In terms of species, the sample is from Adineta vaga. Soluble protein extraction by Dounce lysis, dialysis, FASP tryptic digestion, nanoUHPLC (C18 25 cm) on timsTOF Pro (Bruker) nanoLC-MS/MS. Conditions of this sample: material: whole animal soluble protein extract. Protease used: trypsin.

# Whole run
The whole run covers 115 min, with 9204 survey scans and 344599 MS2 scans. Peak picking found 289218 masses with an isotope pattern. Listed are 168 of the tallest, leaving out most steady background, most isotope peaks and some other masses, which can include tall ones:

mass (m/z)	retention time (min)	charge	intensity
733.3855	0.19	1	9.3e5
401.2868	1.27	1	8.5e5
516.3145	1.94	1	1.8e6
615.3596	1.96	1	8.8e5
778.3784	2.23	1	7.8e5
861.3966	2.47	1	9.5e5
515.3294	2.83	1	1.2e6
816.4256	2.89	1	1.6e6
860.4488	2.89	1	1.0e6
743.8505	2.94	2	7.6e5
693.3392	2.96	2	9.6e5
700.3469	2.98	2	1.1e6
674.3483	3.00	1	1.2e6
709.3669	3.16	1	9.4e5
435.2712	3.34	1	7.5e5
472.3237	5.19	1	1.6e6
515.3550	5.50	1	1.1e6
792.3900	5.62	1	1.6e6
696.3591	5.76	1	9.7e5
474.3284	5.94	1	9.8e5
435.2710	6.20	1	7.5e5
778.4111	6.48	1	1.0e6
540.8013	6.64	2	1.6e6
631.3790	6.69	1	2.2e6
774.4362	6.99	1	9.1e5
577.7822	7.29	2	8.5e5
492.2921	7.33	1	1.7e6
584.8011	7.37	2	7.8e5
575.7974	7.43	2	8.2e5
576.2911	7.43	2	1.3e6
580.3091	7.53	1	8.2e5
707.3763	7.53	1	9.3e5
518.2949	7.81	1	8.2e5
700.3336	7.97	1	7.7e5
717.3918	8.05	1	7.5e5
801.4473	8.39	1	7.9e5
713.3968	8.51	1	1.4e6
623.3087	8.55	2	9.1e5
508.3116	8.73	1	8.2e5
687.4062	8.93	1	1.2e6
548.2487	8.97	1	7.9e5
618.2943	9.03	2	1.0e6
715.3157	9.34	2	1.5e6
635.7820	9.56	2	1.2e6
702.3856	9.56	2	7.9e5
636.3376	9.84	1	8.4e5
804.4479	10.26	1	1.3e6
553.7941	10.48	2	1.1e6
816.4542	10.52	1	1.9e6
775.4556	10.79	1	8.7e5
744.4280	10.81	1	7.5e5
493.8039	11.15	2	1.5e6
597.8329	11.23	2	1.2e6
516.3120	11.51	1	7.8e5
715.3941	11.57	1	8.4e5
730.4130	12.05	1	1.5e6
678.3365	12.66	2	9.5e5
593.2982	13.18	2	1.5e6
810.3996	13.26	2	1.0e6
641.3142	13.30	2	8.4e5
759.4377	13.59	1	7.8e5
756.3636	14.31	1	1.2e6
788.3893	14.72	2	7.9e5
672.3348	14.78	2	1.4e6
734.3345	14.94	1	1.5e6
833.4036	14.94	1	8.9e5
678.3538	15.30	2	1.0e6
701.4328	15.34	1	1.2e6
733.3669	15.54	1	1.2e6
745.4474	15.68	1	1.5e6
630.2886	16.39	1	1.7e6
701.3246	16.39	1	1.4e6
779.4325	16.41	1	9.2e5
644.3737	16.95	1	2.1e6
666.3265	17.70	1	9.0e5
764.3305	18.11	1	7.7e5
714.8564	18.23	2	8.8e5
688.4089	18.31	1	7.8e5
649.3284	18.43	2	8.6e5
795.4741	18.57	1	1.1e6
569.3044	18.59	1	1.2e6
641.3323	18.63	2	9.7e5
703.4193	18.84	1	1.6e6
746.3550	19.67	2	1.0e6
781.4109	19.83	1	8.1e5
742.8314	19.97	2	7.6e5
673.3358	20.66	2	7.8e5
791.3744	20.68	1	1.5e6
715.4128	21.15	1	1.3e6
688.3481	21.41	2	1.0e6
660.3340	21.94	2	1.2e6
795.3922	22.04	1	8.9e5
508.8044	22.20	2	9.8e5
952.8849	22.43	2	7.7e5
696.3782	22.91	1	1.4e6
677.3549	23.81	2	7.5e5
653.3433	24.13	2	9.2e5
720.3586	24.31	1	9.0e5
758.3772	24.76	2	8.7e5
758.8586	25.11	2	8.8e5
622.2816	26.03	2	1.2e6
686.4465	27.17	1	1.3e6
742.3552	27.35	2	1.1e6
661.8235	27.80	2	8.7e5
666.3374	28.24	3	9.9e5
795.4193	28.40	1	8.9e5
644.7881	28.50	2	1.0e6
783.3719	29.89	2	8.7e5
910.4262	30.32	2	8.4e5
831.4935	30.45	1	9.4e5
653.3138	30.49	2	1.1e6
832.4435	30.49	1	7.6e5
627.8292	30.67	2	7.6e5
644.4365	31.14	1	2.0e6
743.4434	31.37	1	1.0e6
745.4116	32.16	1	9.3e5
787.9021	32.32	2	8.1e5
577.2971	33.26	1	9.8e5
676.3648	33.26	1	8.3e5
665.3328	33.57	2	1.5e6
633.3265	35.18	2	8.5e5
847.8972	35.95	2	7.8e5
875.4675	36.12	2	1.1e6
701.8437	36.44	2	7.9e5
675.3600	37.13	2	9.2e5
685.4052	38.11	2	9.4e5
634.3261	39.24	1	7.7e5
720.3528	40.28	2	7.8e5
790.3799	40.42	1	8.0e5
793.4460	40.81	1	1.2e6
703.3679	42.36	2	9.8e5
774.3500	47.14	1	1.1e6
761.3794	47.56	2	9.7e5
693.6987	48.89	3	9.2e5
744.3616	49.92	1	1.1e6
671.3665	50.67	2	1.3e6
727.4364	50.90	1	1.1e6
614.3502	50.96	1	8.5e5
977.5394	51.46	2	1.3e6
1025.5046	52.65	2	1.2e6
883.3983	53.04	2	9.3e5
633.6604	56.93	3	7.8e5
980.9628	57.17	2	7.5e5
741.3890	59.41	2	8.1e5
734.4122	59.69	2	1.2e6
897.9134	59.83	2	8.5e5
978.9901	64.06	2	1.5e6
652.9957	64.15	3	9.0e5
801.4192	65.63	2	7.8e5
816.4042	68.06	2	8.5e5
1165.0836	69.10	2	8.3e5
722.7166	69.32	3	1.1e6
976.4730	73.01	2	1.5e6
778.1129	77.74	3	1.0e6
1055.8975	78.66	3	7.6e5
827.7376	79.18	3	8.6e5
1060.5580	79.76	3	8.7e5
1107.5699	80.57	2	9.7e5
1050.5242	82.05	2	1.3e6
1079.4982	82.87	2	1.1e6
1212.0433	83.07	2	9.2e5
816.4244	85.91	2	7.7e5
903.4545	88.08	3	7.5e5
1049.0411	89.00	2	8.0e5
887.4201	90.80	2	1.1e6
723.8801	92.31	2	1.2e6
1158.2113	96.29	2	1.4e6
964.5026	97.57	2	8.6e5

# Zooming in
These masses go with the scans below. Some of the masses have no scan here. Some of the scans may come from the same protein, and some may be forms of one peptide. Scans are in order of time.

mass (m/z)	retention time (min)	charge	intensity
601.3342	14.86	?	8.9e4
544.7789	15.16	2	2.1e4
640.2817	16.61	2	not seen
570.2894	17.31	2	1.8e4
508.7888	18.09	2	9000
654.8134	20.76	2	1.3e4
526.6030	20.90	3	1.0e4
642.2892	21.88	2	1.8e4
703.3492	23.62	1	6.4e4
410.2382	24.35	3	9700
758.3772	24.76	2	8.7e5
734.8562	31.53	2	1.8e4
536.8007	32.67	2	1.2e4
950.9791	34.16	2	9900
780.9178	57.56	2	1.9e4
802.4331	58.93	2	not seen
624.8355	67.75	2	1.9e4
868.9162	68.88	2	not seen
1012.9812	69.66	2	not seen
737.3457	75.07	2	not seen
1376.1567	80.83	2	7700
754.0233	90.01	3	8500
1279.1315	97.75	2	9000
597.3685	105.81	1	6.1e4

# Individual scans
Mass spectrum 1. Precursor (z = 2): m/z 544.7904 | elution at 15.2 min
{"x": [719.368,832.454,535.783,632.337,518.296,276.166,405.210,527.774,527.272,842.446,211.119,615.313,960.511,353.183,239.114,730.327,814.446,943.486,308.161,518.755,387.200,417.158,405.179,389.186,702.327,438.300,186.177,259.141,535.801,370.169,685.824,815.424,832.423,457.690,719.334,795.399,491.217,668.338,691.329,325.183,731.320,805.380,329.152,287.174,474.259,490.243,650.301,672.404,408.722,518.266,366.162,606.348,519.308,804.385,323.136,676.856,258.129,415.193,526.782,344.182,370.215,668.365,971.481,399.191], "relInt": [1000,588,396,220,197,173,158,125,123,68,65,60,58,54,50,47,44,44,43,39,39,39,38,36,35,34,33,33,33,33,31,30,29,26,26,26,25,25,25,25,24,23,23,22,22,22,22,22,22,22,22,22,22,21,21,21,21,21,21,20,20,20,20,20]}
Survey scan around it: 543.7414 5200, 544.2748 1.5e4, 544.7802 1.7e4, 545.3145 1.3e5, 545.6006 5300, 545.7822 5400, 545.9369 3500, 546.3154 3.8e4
Annotation: y2 276.17, y3 405.21, y4 518.30, y5 632.34, y6 719.37, y7 832.45, y8 960.51, b3 370.22, y2-NH3 259.14, y3-H2O 387.20, y5-NH3 615.31, y5-NH3++ 308.16, y7-H2O 814.45, y7-NH3 815.42, y8-NH3 943.49, b2-H2O 239.11, b3-NH3 353.18, b7-H2O 795.40, precursor-H2O++ 535.78, IET internal 344.18
ID: QQISNIETR - very strong, 99%

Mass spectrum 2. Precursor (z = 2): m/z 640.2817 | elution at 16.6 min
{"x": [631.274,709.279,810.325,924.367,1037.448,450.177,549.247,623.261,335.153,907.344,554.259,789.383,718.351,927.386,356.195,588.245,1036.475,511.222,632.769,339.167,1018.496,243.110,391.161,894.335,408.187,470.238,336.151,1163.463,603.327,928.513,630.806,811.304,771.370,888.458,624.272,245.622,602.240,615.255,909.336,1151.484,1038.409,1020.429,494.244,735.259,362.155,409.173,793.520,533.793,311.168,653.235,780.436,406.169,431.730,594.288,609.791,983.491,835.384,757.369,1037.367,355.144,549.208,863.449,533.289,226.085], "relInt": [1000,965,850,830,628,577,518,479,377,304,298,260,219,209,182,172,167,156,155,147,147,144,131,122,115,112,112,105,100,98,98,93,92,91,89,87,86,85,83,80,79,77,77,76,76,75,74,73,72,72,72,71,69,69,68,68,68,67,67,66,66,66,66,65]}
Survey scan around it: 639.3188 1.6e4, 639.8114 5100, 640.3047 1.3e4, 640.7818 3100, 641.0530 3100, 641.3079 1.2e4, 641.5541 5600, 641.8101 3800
Annotation: y2 335.15, y3 450.18, y4 549.25, y5 709.28, y5++ 355.14, y6 810.33, y7 924.37, y8 1037.45, y9 1151.48, b2 243.11, b3 356.20, b4 470.24, y7-NH3 907.34, y8-NH3 1020.43, b2-NH3 226.09, b3-NH3 339.17, b5-NH3 554.26, precursor-H2O++ 631.27
ID: QNLNTC[Carbamidomethyl]VDC[Carbamidomethyl]R - very strong, 99%

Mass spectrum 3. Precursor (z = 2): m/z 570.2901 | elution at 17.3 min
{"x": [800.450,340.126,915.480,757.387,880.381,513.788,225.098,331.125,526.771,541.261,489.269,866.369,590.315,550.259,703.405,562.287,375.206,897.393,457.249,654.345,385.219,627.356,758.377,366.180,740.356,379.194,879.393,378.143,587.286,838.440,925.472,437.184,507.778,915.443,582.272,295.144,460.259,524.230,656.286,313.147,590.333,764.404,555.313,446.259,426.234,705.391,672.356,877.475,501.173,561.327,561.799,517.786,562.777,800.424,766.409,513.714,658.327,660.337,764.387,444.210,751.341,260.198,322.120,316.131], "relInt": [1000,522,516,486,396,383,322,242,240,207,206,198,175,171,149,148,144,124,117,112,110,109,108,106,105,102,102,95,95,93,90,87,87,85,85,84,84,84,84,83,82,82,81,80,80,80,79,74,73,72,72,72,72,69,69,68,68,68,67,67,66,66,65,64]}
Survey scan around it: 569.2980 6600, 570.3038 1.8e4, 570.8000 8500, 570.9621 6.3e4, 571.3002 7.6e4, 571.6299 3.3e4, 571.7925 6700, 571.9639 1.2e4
Annotation: y2 260.20, y4 489.27, y5 590.32, y6 703.41, y7 800.45, y8 915.48, y9++ 526.77, b2 225.10, b3 340.13, b4 437.18, b5 550.26, b8 880.38, b3-H2O 322.12, TND internal 331.13, PITN internal 426.23, ITND internal 444.21, PITND internal 541.26, PITNDL internal 654.35
ID: SHDPITNDLK - very strong, 99%

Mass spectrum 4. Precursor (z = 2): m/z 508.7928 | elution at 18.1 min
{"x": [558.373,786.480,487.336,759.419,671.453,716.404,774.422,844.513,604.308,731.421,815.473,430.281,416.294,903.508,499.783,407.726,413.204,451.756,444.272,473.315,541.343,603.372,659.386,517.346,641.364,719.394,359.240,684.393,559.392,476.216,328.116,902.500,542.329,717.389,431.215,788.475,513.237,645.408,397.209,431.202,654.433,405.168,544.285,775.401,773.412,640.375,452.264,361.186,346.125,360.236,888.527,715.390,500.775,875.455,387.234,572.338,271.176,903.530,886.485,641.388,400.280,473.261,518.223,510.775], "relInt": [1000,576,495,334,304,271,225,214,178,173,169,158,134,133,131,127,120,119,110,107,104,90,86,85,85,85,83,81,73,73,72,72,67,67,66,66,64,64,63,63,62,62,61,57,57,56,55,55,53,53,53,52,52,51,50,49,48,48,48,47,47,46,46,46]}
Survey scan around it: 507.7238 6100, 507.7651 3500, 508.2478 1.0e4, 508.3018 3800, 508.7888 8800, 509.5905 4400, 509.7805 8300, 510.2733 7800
Annotation: y3 416.29, y4 487.34, y5 558.37, y6 671.45, y7 786.48, y8++ 444.27, b3 346.13, y5-NH3 541.34, y5-NH3++ 271.18, y6-NH3 654.43, b3-H2O 328.12, precursor-H2O++ 499.78
ID: ETDLAALRK - very strong, 99%

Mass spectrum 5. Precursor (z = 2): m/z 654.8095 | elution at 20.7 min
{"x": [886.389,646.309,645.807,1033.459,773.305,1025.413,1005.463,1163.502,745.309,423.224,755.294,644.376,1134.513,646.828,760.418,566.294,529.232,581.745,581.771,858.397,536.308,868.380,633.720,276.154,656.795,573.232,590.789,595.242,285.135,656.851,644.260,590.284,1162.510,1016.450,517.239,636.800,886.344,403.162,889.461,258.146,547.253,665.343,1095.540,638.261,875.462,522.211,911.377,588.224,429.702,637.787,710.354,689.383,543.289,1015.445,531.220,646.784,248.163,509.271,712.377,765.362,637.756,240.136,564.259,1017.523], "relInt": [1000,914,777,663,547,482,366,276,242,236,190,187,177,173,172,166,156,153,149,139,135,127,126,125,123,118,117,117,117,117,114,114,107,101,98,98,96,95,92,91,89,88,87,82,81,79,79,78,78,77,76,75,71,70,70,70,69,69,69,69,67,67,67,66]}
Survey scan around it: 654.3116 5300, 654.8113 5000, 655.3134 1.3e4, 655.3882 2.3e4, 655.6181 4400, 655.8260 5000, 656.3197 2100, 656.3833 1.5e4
Annotation: y2 276.15, y3 423.22, y4 536.31, y5 665.34, y9++ 590.28, b4 529.23, b5 644.26, b6 773.31, b7 886.39, b8 1033.46, b8++ 517.24, b9 1162.51, b9++ 581.75, y2-H2O 258.15, y9-NH3++ 581.77, b6-H2O 755.29, b7-H2O 868.38, b8-H2O 1015.45, b9-NH3++ 573.23, a6 745.31, a7 858.40, a8 1005.46, precursor-H2O++ 645.81, y9++ 13C 590.79, precursor-H2O++ 13C 646.31
ID: EQDRDELFEK - very strong, 99%

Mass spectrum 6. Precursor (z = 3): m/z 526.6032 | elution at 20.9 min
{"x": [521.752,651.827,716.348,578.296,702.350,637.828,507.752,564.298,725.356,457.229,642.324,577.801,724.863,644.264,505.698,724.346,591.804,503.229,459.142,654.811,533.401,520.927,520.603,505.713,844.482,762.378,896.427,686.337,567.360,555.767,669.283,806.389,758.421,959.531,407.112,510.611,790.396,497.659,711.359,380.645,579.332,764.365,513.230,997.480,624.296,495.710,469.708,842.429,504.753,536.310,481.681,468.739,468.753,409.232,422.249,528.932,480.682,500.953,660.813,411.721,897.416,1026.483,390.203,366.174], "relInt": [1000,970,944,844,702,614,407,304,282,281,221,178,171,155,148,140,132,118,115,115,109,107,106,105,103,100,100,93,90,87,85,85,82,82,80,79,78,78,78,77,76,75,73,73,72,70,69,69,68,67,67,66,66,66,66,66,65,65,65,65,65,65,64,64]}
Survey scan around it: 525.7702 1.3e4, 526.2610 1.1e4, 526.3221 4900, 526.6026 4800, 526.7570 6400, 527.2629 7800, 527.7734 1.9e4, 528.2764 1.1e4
Annotation: y4 536.31, y7++ 468.74, y10++ 654.81, b5 642.32, b7++ 457.23, b8++ 521.75, b9++ 578.30, b10++ 651.83, b11++ 716.35, y6-H2O 762.38, y11-NH3++ 724.35, b7-NH3 896.43, precursor-H2O+++ 520.60, precursor-NH3+++ 520.93, ELF internal 390.20
ID: LREQDRDELFEK - weak, 50% / IREQDRDELFEK - weak, 50%

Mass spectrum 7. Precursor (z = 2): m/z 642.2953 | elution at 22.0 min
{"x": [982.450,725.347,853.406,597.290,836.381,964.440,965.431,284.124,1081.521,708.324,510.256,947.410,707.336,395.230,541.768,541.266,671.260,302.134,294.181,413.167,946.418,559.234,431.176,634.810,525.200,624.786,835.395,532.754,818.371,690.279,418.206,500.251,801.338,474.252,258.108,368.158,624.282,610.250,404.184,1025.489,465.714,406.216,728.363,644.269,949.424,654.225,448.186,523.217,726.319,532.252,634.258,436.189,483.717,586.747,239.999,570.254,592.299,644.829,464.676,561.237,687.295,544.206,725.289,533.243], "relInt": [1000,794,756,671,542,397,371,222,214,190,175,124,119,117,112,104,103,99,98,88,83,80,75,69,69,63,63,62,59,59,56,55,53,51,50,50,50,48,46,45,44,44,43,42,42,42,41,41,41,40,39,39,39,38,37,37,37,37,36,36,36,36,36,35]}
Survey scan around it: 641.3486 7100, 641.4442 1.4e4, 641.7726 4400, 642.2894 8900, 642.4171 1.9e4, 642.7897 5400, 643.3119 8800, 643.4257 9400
Annotation: y2 294.18, y3 395.23, y4 510.26, y5 597.29, y6 725.35, y7 853.41, y8 982.45, y9 1081.52, y9++ 541.27, b3 302.13, b4 431.18, b5 559.23, b6 687.30, y6-H2O 707.34, y6-NH3 708.32, y7-H2O 835.40, y7-NH3 836.38, y7-H2O++ 418.21, y8-H2O 964.44, y8-NH3 965.43, y9-H2O++ 532.25, y9-NH3++ 532.75, b3-H2O 284.12, b4-H2O 413.17, EQ internal 258.11, y9++ 13C 541.77
ID: DSVEQQSDTFK - very strong, 99%

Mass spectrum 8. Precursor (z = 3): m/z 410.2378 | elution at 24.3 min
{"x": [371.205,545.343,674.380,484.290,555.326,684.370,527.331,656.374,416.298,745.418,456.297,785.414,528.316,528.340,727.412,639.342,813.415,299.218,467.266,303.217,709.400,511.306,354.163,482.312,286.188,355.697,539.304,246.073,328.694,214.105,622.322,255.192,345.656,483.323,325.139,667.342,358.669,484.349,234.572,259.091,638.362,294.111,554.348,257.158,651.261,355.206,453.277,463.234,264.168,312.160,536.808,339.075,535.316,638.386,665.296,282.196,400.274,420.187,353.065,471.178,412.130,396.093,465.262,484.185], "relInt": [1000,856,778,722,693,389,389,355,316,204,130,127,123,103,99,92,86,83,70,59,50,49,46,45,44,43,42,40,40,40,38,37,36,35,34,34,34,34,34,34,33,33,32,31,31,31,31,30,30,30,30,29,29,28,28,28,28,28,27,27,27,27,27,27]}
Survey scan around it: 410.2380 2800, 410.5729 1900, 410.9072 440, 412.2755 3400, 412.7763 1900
Annotation: y2 303.22, y3 416.30, y4 545.34, y5 674.38, y6 745.42, y9++ 536.81, b3 371.21, b4 484.29, b5 555.33, b6 684.37, b7 813.42, y2-NH3 286.19, y4-H2O 527.33, y4-NH3 528.32, y4-H2O++ 264.17, y5-H2O 656.37, y5-H2O++ 328.69, y6-H2O 727.41, b4-NH3 467.27, b6-NH3 667.34, a4 456.30, a7 785.41, EE internal 259.09
ID: RVDLAEELKR - very strong, 99%

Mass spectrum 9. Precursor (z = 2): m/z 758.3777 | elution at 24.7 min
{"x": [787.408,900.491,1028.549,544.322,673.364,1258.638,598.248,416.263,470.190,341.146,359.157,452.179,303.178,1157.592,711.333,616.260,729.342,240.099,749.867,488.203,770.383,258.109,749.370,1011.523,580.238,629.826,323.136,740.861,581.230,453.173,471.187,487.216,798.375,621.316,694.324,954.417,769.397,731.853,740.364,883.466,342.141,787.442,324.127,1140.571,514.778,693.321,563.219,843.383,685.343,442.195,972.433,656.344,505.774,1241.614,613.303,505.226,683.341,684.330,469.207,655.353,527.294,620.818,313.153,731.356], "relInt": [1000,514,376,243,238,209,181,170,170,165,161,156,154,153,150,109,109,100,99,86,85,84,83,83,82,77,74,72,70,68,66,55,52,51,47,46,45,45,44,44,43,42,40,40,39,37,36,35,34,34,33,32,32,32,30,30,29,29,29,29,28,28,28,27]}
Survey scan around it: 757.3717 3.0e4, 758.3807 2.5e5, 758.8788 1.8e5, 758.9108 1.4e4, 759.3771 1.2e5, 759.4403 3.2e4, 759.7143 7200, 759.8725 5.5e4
Annotation: none
ID: none found

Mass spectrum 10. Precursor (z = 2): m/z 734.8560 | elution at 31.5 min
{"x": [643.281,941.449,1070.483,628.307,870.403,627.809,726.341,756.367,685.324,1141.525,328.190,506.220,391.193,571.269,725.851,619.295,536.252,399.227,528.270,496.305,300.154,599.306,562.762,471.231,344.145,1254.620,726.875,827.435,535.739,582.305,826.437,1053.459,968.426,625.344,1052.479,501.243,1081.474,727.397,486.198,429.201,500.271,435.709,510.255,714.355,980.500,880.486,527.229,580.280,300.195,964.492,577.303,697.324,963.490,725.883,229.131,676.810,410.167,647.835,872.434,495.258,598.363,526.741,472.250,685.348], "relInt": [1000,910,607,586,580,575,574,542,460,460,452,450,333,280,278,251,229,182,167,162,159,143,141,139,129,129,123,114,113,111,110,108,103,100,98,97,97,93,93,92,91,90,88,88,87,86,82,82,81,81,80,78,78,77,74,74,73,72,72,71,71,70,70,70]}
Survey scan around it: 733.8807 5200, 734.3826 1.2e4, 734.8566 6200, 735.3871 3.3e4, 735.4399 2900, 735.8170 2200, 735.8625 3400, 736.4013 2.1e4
Annotation: y3 391.19, y4 506.22, y5 643.28, y6 756.37, y7 870.40, y7++ 435.71, y8 941.45, y8++ 471.23, y9 1070.48, y9++ 535.74, y10 1141.53, y10++ 571.27, y11 1254.62, y11++ 627.81, y12++ 685.32, b3 328.19, b4 399.23, b5 528.27, b6 599.31, b8 826.44, b9 963.49, y9-H2O 1052.48, y9-NH3 1053.46, y9-H2O++ 526.74, y9-NH3++ 527.23, y10-NH3++ 562.76, y11-NH3++ 619.30, y12-NH3++ 676.81, b5-H2O 510.26, a3 300.20, a5 500.27, precursor-H2O++ 725.85, precursor-NH3++ 726.34, DLA internal 300.15, DLAE internal 429.20, y11++ 13C 628.31, b8 13C 827.44, b9 13C 964.49
ID: VDLAEANLHDTDR - very strong, 99%

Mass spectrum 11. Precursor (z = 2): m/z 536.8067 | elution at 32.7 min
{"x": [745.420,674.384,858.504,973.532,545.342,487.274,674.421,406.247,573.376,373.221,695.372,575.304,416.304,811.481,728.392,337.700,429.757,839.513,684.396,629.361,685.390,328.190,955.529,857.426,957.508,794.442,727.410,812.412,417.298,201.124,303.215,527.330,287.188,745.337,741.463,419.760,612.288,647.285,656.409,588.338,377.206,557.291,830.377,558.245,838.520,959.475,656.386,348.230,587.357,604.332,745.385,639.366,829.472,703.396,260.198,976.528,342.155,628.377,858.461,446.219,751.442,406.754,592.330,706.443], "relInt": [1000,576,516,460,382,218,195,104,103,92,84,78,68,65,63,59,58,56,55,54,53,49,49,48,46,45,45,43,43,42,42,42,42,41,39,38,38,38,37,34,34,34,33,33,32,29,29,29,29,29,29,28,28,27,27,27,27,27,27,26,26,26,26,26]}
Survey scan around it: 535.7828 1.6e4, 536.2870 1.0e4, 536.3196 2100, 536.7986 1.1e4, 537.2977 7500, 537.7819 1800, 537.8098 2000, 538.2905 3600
Compared with scan 8, the neutral mass is about 156.09 Da lighter. The peaks in common include that scan's y2, y3, y4, y5 and y6. Moved by the same mass: scan 8's b4 to 328.19 (b3 here).
Annotation: y2 303.22, y3 416.30, y4 545.34, y5 674.38, y5++ 337.70, y6 745.42, y6++ 373.22, y7 858.50, y7++ 429.76, y8 973.53, y8++ 487.27, b3 328.19, y4-H2O 527.33, y6-H2O 727.41, y6-NH3 728.39, y8-H2O 955.53
ID: VDLAEELKR - very strong, 99%

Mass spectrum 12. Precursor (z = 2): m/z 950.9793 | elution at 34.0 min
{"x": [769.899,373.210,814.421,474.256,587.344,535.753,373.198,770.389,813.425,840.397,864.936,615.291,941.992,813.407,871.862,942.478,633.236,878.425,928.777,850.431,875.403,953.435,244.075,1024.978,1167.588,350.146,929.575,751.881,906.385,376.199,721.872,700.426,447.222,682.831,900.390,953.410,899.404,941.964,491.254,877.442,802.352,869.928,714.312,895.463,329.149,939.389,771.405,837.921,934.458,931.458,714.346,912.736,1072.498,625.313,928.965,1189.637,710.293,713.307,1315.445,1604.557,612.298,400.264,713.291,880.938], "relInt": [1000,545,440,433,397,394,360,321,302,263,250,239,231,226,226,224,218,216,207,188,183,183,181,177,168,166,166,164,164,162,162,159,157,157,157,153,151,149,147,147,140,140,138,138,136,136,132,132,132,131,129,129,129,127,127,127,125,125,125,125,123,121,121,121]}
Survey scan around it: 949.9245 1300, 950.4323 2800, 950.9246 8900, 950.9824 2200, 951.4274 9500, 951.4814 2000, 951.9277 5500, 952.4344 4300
Annotation: none
ID: no confident match

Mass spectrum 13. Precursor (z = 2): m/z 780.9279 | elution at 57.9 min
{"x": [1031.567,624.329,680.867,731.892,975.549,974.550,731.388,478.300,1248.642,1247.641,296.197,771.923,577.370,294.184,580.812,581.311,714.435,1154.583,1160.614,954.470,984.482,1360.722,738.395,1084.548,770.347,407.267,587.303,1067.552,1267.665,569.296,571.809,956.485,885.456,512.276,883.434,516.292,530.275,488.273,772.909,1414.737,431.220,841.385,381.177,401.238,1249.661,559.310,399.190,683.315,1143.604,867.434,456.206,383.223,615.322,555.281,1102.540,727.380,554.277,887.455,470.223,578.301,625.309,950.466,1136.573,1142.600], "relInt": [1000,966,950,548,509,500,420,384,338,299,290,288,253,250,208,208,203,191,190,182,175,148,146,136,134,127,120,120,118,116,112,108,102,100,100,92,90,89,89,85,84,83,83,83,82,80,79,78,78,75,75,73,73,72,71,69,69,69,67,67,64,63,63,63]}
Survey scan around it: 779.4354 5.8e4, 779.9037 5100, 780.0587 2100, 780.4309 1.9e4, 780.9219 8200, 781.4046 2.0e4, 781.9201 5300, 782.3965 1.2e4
Annotation: y2 294.18, y3 407.27, y4 478.30, y5 577.37, y6 714.44, y8 974.55, y9 1031.57, y9++ 516.29, y10 1160.61, y10++ 580.81, y11 1247.64, y11++ 624.33, y12 1360.72, y12++ 680.87, y13++ 731.39, b4 401.24, b5 530.28, b6 587.30, b9 984.48, b11 1154.58, b12 1267.67, b13 1414.74, y10-H2O 1142.60, y10-NH3 1143.60, y10-H2O++ 571.81, y11-H2O++ 615.32, b3-H2O 296.20, b4-H2O 383.22, b5-H2O 512.28, b6-H2O 569.30, b11-H2O 1136.57, b12-H2O 1249.66, a6 559.31, a9 956.49, precursor-H2O++ 771.92, y10++ 13C 581.31, y13++ 13C 731.89, y8 13C 975.55, y11 13C 1248.64
ID: VTLSEGPYHVAIFK - very strong, 99%

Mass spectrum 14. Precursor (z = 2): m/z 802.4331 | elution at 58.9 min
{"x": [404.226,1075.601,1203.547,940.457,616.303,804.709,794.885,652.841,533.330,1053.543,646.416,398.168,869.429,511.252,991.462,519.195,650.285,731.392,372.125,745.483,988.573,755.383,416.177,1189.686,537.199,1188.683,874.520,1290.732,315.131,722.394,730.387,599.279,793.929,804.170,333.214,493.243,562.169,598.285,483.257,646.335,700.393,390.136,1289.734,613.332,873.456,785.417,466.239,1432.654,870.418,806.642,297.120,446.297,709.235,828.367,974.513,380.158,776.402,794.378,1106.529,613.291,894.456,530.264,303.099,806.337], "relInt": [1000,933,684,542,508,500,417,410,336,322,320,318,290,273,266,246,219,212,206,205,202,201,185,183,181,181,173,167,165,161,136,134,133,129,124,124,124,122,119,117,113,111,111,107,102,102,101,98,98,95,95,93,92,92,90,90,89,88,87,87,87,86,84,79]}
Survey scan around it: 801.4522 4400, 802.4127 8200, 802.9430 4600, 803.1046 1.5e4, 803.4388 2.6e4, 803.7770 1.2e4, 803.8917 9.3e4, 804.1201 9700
Annotation: y3 333.21, y4 446.30, y5 533.33, y6 646.42, y7 745.48, y8 874.52, y9 988.57, y10 1075.60, y11 1188.68, y12 1289.73, b3 315.13, b4 416.18, b6 616.30, y13-H2O++ 700.39, b3-H2O 297.12, b4-H2O 398.17, b5-H2O 511.25, b6-H2O 598.29, precursor-NH3++ 793.93, y11 13C 1189.69, y12 13C 1290.73
ID: EGQTISNEVISLSVK - very strong, 99%

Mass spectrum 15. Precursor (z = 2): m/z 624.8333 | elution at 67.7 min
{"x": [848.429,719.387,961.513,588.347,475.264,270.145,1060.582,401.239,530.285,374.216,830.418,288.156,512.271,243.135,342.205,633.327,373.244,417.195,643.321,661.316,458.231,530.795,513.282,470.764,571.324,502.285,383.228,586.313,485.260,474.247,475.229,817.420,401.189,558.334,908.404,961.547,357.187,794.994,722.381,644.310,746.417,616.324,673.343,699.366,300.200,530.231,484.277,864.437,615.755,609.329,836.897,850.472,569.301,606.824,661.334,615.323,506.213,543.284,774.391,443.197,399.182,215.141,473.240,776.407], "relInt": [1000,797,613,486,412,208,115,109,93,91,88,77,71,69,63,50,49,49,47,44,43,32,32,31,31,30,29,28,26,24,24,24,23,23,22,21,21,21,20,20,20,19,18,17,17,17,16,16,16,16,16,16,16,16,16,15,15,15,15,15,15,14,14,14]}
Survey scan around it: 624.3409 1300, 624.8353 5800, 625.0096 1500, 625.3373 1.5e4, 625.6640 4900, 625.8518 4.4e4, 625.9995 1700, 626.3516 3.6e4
Annotation: y3 374.22, y4 475.26, y5 588.35, y6 719.39, y7 848.43, y8 961.51, y9 1060.58, y9++ 530.80, b3 288.16, b4 401.24, b5 530.29, b6 661.32, y3-NH3 357.19, y5-NH3 571.32, y7-H2O 830.42, b3-H2O 270.15, b4-H2O 383.23, b5-H2O 512.27, a4 373.24, a5 502.29, a6 633.33, precursor-NH3++ 616.32, IT internal 215.14, LE internal 243.14, VLE internal 342.21, VLEM internal 473.24
ID: TSVLEMITQAR - very strong, 99%

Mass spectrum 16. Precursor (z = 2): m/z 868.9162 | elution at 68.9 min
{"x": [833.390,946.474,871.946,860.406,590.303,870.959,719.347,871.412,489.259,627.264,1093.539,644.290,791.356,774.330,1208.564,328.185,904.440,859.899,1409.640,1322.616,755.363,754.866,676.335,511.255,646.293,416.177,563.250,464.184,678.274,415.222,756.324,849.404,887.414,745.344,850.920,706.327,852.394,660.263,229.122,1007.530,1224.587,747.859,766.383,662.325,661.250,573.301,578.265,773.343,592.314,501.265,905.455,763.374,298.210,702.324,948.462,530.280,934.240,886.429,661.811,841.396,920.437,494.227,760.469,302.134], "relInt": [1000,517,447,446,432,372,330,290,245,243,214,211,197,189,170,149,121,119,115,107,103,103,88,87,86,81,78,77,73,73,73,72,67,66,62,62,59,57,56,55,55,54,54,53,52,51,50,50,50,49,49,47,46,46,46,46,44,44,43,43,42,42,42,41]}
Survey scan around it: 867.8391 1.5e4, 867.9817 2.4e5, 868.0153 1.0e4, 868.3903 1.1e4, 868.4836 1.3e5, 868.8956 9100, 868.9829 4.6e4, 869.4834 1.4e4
Annotation: none
ID: none found

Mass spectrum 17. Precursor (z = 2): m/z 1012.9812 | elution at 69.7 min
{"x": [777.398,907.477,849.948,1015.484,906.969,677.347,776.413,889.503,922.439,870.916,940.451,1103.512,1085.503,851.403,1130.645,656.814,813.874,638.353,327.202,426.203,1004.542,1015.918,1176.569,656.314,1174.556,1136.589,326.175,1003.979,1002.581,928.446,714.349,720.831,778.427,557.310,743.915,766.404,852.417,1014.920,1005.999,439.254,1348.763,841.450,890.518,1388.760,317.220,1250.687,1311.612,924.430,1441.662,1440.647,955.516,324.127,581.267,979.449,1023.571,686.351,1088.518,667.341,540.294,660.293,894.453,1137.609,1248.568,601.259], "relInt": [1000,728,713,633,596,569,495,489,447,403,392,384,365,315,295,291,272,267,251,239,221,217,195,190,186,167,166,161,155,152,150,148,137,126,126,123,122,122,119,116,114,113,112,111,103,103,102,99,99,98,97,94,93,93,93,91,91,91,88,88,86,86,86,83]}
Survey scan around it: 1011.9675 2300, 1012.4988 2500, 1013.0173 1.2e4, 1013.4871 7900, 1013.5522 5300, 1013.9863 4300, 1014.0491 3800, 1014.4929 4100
Annotation: y4 581.27, y6 777.40, y7 940.45, y8 1103.51, y9 1174.56, y10 1311.61, y10++ 656.31, y11 1440.65, y11++ 720.83, y12++ 813.87, b6 714.35, b7 851.40, b8 922.44, b9 1085.50, b10 1248.57, a6 686.35, precursor-H2O++ 1003.98, y10++ 13C 656.81, y11 13C 1441.66
ID: GIDLWEHAYYPVYENR - very strong, 99%

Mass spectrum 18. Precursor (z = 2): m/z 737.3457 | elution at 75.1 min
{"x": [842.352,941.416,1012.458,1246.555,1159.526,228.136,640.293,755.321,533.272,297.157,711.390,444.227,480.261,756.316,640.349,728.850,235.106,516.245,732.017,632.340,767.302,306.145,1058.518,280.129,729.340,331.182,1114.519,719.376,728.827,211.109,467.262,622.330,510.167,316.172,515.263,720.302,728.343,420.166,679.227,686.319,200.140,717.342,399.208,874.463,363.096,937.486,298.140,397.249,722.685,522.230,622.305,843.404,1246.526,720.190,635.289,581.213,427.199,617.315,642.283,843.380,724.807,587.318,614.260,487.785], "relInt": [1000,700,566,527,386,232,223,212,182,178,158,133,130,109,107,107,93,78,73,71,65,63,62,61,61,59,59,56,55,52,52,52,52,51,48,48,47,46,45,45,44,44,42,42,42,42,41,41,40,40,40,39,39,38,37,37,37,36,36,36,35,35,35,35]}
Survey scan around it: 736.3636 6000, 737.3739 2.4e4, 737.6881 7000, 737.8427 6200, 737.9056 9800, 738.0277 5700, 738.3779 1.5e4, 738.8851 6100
Annotation: y3 480.26, y4 640.29, y5 755.32, y6 842.35, y7 941.42, y8 1012.46, y9 1159.53, y10 1246.56, b2 228.14, b5 533.27, b6 632.34, b7 719.38, b2-NH3 211.11, b3-H2O 297.16, b3-NH3 298.14, b4-H2O 444.23, b5-H2O 515.26, b5-NH3 516.25, a2 200.14, precursor-H2O++ 728.34, precursor-NH3++ 728.83, SF internal 235.11, SFA internal 306.15, SDC[Carbamidomethyl] internal 363.10, SDC[Carbamidomethyl]F internal 510.17
ID: NLSFAVSDC[Carbamidomethyl]FWK - very strong, 99%

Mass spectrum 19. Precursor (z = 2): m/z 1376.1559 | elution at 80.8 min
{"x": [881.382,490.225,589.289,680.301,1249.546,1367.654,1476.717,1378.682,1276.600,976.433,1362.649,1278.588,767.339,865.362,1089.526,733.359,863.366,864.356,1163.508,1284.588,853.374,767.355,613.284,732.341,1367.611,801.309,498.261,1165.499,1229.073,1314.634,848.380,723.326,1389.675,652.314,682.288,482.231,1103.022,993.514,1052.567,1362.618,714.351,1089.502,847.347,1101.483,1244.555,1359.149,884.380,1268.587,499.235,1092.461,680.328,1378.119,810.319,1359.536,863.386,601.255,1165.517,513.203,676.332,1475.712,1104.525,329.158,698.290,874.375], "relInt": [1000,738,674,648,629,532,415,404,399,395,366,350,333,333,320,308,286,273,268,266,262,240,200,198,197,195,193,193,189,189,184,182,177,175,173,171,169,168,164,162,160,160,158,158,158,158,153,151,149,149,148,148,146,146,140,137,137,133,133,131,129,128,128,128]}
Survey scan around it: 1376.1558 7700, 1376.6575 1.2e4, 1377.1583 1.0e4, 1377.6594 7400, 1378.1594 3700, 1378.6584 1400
Annotation: y4 490.23, y5 589.29, y6 676.33, y7 733.36, y8 848.38, y9 976.43, y10 1089.53, y11 1249.55, y12 1362.62, y13 1475.71, b6 680.30, b7 767.34, b8 881.38, b10 1092.46, b11 1163.51, b12 1276.60, b13 1389.68, b8-H2O 863.37, b8-NH3 864.36, a6 652.31, precursor-NH3++ 1367.65
ID: LANSYMSNPNAIILC[Carbamidomethyl]IQDGSVDAER - very strong, 99%

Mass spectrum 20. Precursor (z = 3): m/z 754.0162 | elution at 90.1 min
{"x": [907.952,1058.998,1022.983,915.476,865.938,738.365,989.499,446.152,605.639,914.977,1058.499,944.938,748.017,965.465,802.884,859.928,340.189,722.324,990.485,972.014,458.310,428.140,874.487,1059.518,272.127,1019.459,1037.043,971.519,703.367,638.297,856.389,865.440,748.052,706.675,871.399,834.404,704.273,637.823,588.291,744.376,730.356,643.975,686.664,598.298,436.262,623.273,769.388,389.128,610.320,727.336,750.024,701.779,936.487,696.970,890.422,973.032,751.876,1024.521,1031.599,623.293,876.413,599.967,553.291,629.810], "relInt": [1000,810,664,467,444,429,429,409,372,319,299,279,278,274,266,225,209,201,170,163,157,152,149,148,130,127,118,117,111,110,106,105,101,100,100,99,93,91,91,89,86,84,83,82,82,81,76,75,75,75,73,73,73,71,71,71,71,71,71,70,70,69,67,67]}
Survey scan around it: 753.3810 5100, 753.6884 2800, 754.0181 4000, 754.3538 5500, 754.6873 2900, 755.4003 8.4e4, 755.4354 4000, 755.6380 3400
Annotation: y4 598.30, y5 727.34, y6 856.39, y7 1019.46, y9++ 638.30, y11++ 738.37, y12++ 802.88, y14++ 907.95, y15++ 965.47, y16++ 1022.98, y17++ 1058.50, b5 446.15, b5-H2O 428.14, precursor-H2O+++ 748.02, PIE internal 340.19, SADD internal 389.13
ID: GSADDPIESIQKYEEEFFR - very strong, 99%

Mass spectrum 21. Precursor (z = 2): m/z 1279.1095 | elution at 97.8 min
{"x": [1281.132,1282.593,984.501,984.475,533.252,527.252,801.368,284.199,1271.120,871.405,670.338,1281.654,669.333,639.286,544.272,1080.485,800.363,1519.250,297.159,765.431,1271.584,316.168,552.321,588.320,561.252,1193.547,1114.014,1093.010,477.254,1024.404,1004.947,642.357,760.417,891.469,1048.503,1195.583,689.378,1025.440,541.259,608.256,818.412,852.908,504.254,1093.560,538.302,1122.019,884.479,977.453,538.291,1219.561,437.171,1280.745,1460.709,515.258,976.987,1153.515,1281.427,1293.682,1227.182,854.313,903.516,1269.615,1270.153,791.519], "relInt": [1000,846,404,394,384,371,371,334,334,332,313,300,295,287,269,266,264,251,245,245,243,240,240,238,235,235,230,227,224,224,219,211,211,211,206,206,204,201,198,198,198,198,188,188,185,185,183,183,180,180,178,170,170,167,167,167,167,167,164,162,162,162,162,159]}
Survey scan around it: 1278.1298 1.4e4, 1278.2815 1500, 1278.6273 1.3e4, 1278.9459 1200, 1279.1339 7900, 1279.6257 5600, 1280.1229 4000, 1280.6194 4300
Annotation: y4 538.29, y5 669.33, y6 800.36, y7 871.41, y8 984.50, y18++ 1122.02, b6 544.27, y12-H2O 1460.71, b4-H2O 297.16, b6-NH3 527.25
ID: AGSVQTEDQYLFAYLAMMDYIK - strong, 90%

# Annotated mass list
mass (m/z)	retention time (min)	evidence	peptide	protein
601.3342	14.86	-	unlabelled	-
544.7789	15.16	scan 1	QQISNIETR	Dynamin-like GTPase OPA1, mitochondrial (A0A815DBM6)
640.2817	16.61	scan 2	QNLNTC[Carbamidomethyl]VDC[Carbamidomethyl]R	Dynamin-like GTPase OPA1, mitochondrial (A0A815DBM6)
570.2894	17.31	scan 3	SHDPITNDLK	a variant or close relative of Dynamin-like GTPase OPA1, mitochondrial (A0A815DBM6)
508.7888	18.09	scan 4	ETDLAALRK	a variant or close relative of Dynamin-like GTPase OPA1, mitochondrial (A0A815DBM6)
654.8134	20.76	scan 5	EQDRDELFEK	Dynamin-like GTPase OPA1, mitochondrial (A0A815DBM6)
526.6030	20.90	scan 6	LREQDRDELFEK (I or L uncertain)	Dynamin-like GTPase OPA1, mitochondrial (A0A815DBM6)
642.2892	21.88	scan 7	DSVEQQSDTFK	Dynamin-like GTPase OPA1, mitochondrial (A0A815DBM6)
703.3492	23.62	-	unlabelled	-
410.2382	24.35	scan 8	RVDLAEELKR	Dynamin-like GTPase OPA1, mitochondrial (A0A815DBM6)
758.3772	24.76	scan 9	unlabelled	-
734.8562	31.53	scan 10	VDLAEANLHDTDR	Dynamin-like GTPase OPA1, mitochondrial (A0A815DBM6)
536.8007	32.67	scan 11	VDLAEELKR	Dynamin-like GTPase OPA1, mitochondrial (A0A815DBM6)
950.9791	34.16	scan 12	unlabelled	-
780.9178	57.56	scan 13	VTLSEGPYHVAIFK	Dynamin-like GTPase OPA1, mitochondrial (A0A815DBM6)
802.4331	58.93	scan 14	EGQTISNEVISLSVK	Dynamin-like GTPase OPA1, mitochondrial (A0A815DBM6)
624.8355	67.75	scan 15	TSVLEMITQAR	Dynamin-like GTPase OPA1, mitochondrial (A0A815DBM6)
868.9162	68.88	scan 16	unlabelled	-
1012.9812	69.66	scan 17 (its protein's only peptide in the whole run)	GIDLWEHAYYPVYENR	Triple functional domain protein-like (A0A818Q0T0) (rests on one peptide)
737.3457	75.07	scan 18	NLSFAVSDC[Carbamidomethyl]FWK	Dynamin-like GTPase OPA1, mitochondrial (A0A815DBM6)
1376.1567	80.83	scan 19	LANSYMSNPNAIILC[Carbamidomethyl]IQDGSVDAER	Dynamin-like GTPase OPA1, mitochondrial (A0A815DBM6)
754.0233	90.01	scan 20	GSADDPIESIQKYEEEFFR	Dynamin-like GTPase OPA1, mitochondrial (A0A815DBM6)
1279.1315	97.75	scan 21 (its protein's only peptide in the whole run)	AGSVQTEDQYLFAYLAMMDYIK	protein-tyrosine-phosphatase (A0A814K1R9) (rests on one peptide)
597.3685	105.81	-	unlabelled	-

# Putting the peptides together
- Scans 1, 2, 3, 4, 5, 6, 7, 8, 10, 11, 13, 14, 15, 18, 19 and 20: 16 peptides of Dynamin-like GTPase OPA1, mitochondrial (XAT740_LOCUS28364, A0A815DBM6, Adineta ricciae) or of its close relatives.